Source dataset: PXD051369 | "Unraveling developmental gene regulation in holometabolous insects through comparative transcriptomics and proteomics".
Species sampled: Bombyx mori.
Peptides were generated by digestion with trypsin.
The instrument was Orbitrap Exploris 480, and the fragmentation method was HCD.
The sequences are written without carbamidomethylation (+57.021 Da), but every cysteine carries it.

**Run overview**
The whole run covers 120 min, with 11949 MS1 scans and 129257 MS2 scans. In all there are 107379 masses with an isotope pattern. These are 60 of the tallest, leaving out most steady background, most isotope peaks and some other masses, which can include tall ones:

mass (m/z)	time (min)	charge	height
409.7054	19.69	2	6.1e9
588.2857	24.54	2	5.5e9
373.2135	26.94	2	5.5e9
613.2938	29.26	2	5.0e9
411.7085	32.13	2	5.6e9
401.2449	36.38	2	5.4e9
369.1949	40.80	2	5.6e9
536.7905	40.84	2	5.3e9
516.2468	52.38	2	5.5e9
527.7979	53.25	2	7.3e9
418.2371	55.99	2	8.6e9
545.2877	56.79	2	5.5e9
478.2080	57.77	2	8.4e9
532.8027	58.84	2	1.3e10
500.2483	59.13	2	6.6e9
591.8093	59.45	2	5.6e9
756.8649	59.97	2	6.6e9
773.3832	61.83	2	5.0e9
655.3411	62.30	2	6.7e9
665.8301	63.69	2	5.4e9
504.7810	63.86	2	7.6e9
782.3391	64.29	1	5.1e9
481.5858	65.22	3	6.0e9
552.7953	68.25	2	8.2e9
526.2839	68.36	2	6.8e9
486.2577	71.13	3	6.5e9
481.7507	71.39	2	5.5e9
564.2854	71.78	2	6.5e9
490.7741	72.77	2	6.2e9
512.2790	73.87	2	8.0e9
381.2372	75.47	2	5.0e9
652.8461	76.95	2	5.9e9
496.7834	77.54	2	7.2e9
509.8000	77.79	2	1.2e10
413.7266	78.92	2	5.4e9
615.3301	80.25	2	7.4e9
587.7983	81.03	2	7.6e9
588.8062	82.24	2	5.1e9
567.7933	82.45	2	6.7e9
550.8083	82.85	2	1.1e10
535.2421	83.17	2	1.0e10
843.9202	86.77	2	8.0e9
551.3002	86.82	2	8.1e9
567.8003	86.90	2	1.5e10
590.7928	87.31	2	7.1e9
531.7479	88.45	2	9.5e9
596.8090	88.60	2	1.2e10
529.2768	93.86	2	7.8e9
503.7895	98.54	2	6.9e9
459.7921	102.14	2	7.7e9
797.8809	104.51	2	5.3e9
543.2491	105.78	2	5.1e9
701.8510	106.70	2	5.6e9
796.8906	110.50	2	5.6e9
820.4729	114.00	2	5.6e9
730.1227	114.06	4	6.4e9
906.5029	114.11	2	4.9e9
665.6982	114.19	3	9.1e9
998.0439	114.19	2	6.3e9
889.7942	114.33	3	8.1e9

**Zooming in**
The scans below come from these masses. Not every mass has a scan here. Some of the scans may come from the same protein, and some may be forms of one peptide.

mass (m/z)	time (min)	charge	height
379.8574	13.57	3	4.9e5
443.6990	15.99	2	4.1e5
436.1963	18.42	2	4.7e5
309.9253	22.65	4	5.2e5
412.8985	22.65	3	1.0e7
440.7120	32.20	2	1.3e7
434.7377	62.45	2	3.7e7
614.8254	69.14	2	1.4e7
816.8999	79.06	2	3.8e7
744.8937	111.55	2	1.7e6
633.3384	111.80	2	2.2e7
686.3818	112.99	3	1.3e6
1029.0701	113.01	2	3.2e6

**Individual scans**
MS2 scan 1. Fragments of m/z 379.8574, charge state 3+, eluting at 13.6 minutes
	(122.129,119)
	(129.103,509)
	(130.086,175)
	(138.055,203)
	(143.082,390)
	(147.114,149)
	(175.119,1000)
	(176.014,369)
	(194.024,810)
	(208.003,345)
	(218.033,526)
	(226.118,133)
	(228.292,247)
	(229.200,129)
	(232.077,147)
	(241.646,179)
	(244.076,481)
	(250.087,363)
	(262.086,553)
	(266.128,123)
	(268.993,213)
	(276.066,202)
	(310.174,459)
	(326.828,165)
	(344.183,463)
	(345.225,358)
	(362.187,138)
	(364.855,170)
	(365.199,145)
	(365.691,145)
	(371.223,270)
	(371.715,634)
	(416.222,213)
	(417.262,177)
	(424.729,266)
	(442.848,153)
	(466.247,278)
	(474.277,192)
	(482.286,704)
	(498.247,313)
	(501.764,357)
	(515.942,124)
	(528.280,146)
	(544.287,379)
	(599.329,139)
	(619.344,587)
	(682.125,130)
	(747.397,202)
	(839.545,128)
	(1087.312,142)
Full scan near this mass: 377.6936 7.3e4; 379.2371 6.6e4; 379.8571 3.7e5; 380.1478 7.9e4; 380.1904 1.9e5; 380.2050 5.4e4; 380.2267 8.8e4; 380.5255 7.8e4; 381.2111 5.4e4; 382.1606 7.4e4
Interpreted peaks: 143.082 [b2], 175.119 [y1], 226.118 [b3-CH4SO], 241.646 [y4 2+], 310.174 [y5 2+], 345.225 [y3], 365.691 [y6-NH3 2+], 424.729 [y7 2+], 466.247 [y8-CH4SO 2+], 482.286 [y4], 498.247 [y8 2+], 619.344 [y5], 747.397 [y6]
Possible peptides:
1) AAM(+15.99)TQHHAVR (very high, 99%)
From: Uncharacterized protein (A0A8R1WJ16)

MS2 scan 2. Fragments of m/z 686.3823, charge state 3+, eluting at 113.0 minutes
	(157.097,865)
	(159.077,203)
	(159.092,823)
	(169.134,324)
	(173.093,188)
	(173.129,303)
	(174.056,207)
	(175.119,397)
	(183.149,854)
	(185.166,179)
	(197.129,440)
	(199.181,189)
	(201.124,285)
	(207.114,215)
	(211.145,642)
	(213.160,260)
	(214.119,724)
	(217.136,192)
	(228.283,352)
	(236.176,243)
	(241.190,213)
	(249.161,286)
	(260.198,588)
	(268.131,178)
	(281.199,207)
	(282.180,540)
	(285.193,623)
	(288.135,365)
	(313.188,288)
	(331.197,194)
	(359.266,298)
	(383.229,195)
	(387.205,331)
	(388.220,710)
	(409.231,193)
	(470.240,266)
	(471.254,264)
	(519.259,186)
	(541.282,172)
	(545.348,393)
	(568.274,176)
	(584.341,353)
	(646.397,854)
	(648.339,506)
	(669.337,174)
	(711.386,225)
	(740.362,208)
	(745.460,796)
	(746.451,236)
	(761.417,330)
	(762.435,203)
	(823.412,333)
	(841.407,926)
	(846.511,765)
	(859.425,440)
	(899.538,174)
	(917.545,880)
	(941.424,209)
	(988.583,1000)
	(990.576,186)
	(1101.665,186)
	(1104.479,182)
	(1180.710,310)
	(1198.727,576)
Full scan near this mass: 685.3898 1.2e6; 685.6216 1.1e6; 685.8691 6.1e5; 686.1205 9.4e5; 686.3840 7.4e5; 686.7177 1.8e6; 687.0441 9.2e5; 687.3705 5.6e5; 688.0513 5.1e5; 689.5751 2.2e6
Interpreted peaks: 157.097 [b2], 159.092 [imm(W)], 173.093 [int TA], 173.129 [int TV-CO], 183.149 [int PL-CO], 185.166 [int VI-CO], 201.124 [int TV], 211.145 [int PL], 213.160 [int VI], 214.119 [b3], 260.198 [y2], 282.180 [int PLA], 285.193 [a4], 288.135 [int TW], 313.188 [b4], 359.266 [y3], 383.229 [int ATPL], 387.205 [int VTW], 545.348 [y4], 568.274 [b7-H2O], 646.397 [y5], 740.362 [b9-H2O], 745.460 [y6], 841.407 [b10-H2O], 846.511 [y7], 859.425 [b10], 899.538 [y8-H2O], 917.545 [y8], 988.583 [y9], 1101.665 [y10], 1180.710 [y11-H2O], 1198.727 [y11]
Possible peptides:
1) GVGVGDTTATPLAATVTWVIK (very high, 99%)
From: Uncharacterized protein (A0A8R1WJ16)

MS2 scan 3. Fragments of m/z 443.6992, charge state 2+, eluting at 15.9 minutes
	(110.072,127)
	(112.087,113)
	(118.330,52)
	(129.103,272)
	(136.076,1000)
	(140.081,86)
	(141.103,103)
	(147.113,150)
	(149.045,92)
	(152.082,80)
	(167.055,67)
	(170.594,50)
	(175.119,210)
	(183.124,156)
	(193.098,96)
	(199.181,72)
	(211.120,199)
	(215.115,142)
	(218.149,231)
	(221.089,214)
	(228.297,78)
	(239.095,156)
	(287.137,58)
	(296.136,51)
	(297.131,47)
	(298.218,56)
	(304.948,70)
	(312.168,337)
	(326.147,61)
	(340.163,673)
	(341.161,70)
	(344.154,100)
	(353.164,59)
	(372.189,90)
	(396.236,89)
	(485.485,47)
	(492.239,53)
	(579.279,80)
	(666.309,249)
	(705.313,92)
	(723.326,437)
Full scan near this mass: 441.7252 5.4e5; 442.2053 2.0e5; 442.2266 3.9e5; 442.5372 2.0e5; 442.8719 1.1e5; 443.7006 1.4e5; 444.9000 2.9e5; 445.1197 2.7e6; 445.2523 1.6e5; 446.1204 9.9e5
Interpreted peaks: 112.087 [imm(R-NH3)], 136.076 [imm(Y)], 175.119 [y1], 193.098 [a2], 221.089 [b2], 287.137 [y2-NH3], 353.164 [y7-H2O 2+], 492.239 [y4], 579.279 [y5], 666.309 [y6], 705.313 [y7-H2O], 723.326 [y7]
Possible peptides:
1) YGSSSTER (very high, 99%)
From: Uncharacterized protein (A0A8R1WJ16)

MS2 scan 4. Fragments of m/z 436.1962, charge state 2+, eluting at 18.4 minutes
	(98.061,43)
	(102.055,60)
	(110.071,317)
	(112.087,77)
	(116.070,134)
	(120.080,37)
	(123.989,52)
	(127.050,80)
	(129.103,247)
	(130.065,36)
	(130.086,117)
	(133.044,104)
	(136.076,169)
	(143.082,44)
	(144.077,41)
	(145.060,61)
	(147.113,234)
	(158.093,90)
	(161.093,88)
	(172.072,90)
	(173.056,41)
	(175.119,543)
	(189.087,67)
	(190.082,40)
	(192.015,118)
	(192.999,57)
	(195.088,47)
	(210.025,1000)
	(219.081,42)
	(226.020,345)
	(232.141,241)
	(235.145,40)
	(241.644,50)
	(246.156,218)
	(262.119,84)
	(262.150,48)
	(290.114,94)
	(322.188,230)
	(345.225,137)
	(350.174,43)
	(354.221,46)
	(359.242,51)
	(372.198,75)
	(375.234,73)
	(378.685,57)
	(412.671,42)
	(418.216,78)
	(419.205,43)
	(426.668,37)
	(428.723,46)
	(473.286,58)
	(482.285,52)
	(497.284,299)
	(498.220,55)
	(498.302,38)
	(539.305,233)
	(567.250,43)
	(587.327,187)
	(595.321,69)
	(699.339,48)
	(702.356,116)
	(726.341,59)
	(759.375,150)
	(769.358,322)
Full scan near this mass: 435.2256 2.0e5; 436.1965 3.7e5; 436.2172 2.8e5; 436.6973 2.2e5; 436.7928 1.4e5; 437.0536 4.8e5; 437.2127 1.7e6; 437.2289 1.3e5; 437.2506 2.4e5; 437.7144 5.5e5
Interpreted peaks: 110.071 [imm(H)], 112.087 [imm(R-NH3)], 133.044 [imm(C(cam))], 145.060 [a2], 158.093 [y1-NH3], 173.056 [b2], 175.119 [y1], 232.141 [y2], 241.644 [y4 2+], 345.225 [y3], 350.174 [y6 2+], 378.685 [y7 2+], 482.285 [y4], 539.305 [y5], 699.339 [y6]
Possible peptides:
1) DGCGHLGR (very high, 99%)
From: Uncharacterized protein (A0A8R1WJ16)

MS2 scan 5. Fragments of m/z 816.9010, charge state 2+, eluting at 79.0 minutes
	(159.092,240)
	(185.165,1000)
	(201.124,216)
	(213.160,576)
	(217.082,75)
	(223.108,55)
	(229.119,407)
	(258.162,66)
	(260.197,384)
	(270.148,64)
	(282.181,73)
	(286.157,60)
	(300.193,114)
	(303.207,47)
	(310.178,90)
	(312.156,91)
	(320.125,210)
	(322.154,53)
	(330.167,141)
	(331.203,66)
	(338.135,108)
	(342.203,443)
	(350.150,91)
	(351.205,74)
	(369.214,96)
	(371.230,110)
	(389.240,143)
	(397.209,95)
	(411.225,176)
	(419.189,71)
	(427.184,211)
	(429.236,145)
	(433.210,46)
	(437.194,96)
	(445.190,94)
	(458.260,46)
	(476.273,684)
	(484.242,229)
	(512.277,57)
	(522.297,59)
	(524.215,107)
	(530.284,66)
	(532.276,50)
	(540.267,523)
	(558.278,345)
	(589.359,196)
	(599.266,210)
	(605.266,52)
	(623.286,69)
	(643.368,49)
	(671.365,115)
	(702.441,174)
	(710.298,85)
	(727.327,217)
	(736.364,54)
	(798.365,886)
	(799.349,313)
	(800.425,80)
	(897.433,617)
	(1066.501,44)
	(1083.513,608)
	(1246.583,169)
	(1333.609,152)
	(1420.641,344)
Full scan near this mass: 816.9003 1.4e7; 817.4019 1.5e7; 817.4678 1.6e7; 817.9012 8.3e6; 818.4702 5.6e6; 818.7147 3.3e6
Interpreted peaks: 159.092 [imm(W)], 185.165 [a2], 201.124 [int LS], 213.160 [b2], 258.162 [int WV-CO], 282.181 [b3-H2O], 286.157 [int WV], 300.193 [b3], 310.178 [y2], 320.125 [int SSY-H2O], 322.154 [int YW-CO], 338.135 [int SSY], 350.150 [int YW], 369.214 [b4-H2O], 397.209 [y3], 484.242 [y4], 524.215 [int SSYW], 532.276 [b5-H2O], 599.266 [y5], 710.298 [y6-NH3], 727.327 [y6], 736.364 [b6], 798.365 [y7], 897.433 [y8], 1083.513 [y9], 1246.583 [y10], 1333.609 [y11], 1420.641 [y12]
Possible peptides:
1) VLSSYWVAQDSSYK (very high, 99%)
From: Ribosomal protein L15 (RpL15, Q5UAS3)

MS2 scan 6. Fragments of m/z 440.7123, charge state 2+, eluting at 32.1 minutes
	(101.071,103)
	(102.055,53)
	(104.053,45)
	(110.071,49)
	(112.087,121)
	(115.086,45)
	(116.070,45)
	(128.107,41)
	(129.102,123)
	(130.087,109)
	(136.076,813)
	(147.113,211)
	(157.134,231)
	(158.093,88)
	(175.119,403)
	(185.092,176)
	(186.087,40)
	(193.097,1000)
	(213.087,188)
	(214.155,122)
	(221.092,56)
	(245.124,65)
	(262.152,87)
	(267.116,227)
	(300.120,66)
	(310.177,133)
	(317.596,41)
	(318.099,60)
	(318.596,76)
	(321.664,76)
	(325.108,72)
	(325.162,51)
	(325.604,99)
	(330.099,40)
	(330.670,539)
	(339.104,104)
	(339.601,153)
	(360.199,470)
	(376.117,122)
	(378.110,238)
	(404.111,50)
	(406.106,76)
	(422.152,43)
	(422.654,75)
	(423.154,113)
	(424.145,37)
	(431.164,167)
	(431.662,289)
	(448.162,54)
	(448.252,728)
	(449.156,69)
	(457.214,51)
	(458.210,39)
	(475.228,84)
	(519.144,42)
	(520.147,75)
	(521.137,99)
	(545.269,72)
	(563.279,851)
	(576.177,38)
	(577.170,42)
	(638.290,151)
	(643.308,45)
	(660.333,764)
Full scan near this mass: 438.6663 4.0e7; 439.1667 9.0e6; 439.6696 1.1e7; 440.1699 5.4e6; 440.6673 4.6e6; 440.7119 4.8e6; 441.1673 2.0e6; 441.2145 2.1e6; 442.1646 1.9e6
Interpreted peaks: 112.087 [imm(R-NH3)], 136.076 [imm(Y)], 158.093 [y1-NH3], 175.119 [y1], 185.092 [int PD-CO], 193.097 [a2], 213.087 [int PD], 221.092 [b2], 245.124 [y2-NH3], 262.152 [y2], 300.120 [int PDS], 321.664 [y6-H2O 2+], 330.670 [y6 2+], 448.252 [y4], 545.269 [y5-H2O], 563.279 [y5], 643.308 [y6-NH3], 660.333 [y6]
Possible peptides:
1) GYPDSVSR (high, 95%)
From: Uncharacterized protein (A0A8R1WJ16)

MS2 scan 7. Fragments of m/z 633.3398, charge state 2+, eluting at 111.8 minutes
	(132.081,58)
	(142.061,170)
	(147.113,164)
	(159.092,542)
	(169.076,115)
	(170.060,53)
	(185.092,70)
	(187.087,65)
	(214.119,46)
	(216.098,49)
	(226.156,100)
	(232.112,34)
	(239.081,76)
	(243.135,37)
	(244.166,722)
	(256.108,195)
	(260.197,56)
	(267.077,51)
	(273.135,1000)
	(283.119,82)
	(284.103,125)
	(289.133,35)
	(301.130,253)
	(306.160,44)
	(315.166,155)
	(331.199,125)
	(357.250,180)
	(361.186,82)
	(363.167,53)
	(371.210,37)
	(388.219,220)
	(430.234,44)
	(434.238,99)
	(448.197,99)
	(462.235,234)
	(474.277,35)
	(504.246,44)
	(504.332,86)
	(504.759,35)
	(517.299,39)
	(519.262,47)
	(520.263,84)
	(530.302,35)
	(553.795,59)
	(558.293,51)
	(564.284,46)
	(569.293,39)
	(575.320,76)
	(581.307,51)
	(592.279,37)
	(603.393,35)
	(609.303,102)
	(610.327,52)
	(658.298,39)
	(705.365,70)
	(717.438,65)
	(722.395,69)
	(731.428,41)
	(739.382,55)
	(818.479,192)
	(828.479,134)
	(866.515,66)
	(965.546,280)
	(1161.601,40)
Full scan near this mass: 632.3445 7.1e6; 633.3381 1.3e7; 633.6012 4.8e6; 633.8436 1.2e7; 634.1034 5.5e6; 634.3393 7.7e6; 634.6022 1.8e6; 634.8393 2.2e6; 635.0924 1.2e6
Interpreted peaks: 147.113 [y1], 159.092 [imm(W)], 214.119 [int NV], 216.098 [int TN], 226.156 [y2-H2O], 244.166 [y2], 273.135 [a2], 283.119 [b2-H2O], 284.103 [b2-NH3], 301.130 [b2], 315.166 [int TNV], 357.250 [y3], 361.186 [int NVF], 363.167 [int FTN], 448.197 [b3], 462.235 [int FTNV], 474.277 [y8-H2O 2+], 603.393 [y5], 717.438 [y6], 818.479 [y7], 965.546 [y8]
Possible peptides:
1) NWFTNVFLPK (very high, 98%)
From: Uncharacterized protein (A0A8R1WJ16)

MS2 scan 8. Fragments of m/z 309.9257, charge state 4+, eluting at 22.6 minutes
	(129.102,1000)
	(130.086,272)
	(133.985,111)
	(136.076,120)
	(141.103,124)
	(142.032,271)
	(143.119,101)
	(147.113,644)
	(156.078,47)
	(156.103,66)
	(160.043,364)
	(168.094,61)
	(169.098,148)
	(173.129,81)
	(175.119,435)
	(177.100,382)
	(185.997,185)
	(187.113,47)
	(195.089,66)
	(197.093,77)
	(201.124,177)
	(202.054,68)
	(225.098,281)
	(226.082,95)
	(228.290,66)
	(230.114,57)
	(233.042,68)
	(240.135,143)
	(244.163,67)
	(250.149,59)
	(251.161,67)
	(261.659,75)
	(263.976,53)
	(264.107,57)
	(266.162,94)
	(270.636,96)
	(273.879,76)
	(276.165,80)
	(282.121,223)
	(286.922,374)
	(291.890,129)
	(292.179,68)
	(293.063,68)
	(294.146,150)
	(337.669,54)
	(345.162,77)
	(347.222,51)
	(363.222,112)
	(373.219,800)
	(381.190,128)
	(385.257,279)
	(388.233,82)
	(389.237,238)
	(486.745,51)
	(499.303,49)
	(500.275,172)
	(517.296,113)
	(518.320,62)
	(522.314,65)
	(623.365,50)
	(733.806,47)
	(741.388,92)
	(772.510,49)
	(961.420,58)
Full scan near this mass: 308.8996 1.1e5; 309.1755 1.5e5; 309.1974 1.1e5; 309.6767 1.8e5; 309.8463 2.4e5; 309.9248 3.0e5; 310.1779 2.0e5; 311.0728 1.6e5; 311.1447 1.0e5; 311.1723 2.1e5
Interpreted peaks: 175.119 [y1], 187.113 [y3 2+], 225.098 [b2], 251.161 [y4 2+], 264.107 [b3-H2O], 276.165 [y2], 282.121 [b3], 363.222 [y6-NH3 2+], 373.219 [y3], 381.190 [b4]
Possible peptides:
1) SHGVNQLKPTR (very high, 99%)
From: Ribosomal protein L15 (RpL15, Q5UAS3)

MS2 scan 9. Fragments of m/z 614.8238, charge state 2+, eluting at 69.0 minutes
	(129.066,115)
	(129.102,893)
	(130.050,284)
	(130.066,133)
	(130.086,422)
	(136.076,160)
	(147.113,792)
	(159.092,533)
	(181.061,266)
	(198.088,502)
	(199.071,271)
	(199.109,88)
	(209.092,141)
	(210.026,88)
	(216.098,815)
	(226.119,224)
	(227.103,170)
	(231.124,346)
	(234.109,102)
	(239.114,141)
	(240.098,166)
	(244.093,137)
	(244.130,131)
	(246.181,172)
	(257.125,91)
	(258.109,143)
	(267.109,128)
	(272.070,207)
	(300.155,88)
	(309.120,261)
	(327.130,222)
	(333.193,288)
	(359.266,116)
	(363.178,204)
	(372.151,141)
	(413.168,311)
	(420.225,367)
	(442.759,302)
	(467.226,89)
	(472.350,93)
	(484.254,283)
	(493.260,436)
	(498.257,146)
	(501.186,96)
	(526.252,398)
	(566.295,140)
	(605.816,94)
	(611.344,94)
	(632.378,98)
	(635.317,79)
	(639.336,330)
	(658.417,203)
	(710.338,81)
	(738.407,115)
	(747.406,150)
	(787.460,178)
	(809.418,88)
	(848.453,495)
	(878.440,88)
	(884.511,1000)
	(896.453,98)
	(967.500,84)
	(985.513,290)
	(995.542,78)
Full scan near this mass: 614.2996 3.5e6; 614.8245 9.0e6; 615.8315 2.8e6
Interpreted peaks: 129.102 [y1-H2O], 130.050 [b1], 130.086 [y1-NH3], 147.113 [y1], 199.071 [b2-H2O], 246.181 [y2], 300.155 [int GEI], 327.130 [b3-H2O], 359.266 [y3], 413.168 [int PEGE], 442.759 [y8 2+], 472.350 [y4], 526.252 [int PEGEI], 605.816 [p-H2O 2+], 639.336 [int PEGEII], 658.417 [y6], 787.460 [y7], 884.511 [y8], 995.542 [y9-NH3]
Possible peptides:
1) (+42.01)-SSQPEGEIIVK (very high, 99%)
From: Uncharacterized protein (A0A8R1WJ16)

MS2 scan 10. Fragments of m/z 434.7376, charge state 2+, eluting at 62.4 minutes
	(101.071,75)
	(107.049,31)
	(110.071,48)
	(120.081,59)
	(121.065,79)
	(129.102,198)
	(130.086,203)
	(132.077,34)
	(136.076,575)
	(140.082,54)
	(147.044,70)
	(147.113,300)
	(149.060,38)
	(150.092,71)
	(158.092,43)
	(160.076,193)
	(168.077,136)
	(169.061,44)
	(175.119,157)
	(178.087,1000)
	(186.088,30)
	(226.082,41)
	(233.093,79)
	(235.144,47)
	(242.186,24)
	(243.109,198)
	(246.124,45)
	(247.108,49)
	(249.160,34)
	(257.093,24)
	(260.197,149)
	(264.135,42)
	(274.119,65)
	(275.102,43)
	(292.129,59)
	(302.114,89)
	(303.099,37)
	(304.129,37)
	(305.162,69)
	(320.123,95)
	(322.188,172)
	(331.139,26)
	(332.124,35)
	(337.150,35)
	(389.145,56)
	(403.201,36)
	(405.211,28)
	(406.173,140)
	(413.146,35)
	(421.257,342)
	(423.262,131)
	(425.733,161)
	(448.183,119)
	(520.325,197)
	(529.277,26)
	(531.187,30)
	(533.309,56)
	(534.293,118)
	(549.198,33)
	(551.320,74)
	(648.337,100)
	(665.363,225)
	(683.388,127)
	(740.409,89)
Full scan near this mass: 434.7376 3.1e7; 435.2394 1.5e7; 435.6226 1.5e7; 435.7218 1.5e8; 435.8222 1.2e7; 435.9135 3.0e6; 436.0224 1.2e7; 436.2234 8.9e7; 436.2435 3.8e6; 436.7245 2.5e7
Interpreted peaks: 101.071 [a1], 120.081 [imm(F)], 136.076 [imm(Y)], 158.092 [a2], 168.077 [b2-H2O], 169.061 [b2-NH3], 175.119 [y1], 186.088 [b2], 305.162 [y2-NH3], 322.188 [y2], 331.139 [b3-H2O], 332.124 [b3-NH3], 421.257 [y3], 425.733 [p-H2O 2+], 520.325 [y4], 529.277 [b5-H2O], 683.388 [y5], 740.409 [y6]
Possible peptides:
1) QGYVVFR (very high, 99%)
From: Ribosomal protein L15 (RpL15, Q5UAS3)

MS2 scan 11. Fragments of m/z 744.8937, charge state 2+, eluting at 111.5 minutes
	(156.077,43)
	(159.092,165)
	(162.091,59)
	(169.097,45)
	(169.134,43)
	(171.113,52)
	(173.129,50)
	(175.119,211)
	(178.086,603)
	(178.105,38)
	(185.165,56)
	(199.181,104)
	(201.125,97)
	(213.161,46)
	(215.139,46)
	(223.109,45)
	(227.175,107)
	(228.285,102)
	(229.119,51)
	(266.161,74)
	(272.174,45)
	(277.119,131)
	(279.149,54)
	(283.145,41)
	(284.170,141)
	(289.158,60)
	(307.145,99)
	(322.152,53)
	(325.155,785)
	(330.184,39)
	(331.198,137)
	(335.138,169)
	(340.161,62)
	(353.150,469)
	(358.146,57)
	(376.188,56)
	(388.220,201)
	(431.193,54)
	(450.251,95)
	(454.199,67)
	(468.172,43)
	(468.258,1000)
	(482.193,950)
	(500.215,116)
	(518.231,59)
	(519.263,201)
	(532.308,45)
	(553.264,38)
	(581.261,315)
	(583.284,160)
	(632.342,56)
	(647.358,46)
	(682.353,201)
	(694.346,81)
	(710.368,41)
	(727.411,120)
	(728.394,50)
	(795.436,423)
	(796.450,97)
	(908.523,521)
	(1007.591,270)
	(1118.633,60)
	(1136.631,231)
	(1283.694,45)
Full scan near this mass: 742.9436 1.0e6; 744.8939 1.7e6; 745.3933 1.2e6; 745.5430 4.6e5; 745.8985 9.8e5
Interpreted peaks: 178.086 [a1], 185.165 [int VI-CO], 199.181 [int IL-CO], 201.125 [int EV-CO], 213.161 [int VI], 227.175 [int IL], 229.119 [int EV], 266.161 [y2-H2O], 277.119 [int FE], 284.170 [y2], 322.152 [int PSH], 325.155 [a2], 335.138 [b2-H2O], 353.150 [b2], 376.188 [int FEV], 450.251 [y4-H2O], 454.199 [a3], 468.258 [y4], 482.193 [b3], 553.264 [a4], 581.261 [b4], 583.284 [y5], 682.353 [y6], 694.346 [b5], 795.436 [y7], 908.523 [y8], 1007.591 [y9], 1136.631 [y10], 1283.694 [y11]
Possible peptides:
1) (+42.01)-YFEVILVDPSHK (high, 85%)
2) something unlisted (very low, 15%)
From: Ribosomal protein L15 (RpL15, Q5UAS3)

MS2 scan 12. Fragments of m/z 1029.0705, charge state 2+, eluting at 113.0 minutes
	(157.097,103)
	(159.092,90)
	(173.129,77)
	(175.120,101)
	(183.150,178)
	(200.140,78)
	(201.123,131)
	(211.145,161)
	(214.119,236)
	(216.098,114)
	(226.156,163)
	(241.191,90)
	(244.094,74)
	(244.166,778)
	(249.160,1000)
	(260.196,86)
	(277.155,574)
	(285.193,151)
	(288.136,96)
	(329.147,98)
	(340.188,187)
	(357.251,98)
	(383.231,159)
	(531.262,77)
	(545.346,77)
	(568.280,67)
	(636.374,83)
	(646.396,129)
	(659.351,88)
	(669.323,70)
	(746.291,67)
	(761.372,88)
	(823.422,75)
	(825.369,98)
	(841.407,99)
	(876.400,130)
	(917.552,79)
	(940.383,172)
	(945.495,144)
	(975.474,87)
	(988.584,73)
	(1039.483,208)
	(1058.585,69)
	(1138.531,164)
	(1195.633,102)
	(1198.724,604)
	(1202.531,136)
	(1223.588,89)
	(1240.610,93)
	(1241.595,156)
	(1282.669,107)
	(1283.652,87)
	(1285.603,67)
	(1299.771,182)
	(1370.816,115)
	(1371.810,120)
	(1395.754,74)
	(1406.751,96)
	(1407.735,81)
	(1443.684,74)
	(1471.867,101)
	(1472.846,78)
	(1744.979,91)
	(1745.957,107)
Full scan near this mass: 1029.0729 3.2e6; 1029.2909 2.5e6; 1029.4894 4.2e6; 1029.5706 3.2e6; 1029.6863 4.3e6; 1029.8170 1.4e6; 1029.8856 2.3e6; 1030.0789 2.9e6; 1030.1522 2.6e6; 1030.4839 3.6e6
The same neutral mass as scan 2, at another charge and at about the same time. The peaks in common include that scan's b2, b3, y2, y4, y5, y8, y9 and y11.
Interpreted peaks: 157.097 [b2], 159.092 [imm(W)], 214.119 [b3], 260.196 [y2], 329.147 [int GVGD], 383.231 [int ATPL], 545.346 [y4], 568.280 [b7-H2O], 646.396 [y5], 669.323 [b8-H2O], 841.407 [b10-H2O], 917.552 [y8], 988.584 [y9], 1198.724 [y11], 1299.771 [y12], 1370.816 [y13], 1371.810 [y13 isotope], 1471.867 [y14], 1744.979 [y17]
Possible peptides:
1) GVGVGDTTATPLAATVTWVIK (very high, 99%)
From: Uncharacterized protein (A0A8R1WJ16)

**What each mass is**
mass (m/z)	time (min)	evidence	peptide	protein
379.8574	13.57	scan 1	AAM(+15.99)TQHHAVR	Uncharacterized protein (A0A8R1WJ16)
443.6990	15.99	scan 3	YGSSSTER	Uncharacterized protein (A0A8R1WJ16)
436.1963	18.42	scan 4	DGCGHLGR	Uncharacterized protein (A0A8R1WJ16)
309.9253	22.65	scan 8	SHGVNQLKPTR	RpL15
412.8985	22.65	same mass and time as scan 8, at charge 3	SHGVNQLKPTR	RpL15
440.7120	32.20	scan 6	GYPDSVSR	Uncharacterized protein (A0A8R1WJ16)
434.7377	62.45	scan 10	QGYVVFR	RpL15
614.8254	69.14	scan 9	(+42.01)-SSQPEGEIIVK	Uncharacterized protein (A0A8R1WJ16)
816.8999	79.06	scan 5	VLSSYWVAQDSSYK	RpL15
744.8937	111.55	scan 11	(+42.01)-YFEVILVDPSHK	RpL15
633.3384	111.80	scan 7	NWFTNVFLPK	Uncharacterized protein (A0A8R1WJ16)
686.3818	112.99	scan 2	GVGVGDTTATPLAATVTWVIK	Uncharacterized protein (A0A8R1WJ16)
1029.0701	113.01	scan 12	GVGVGDTTATPLAATVTWVIK	Uncharacterized protein (A0A8R1WJ16)

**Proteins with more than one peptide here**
- Scans 1, 2, 3, 4, 6, 7, 9 and 12: 7 peptides of Uncharacterized protein (A0A8R1WJ16). These scans cover residues 2-12, 15-22, 46-63, 93-121 and 187-196 of its 570 residues.
- Scans 5, 8, 10 and 11: 4 peptides of Ribosomal protein L15 (RpL15, Q5UAS3). These scans cover residues 57-63, 86-96 and 115-140 of its 204 residues.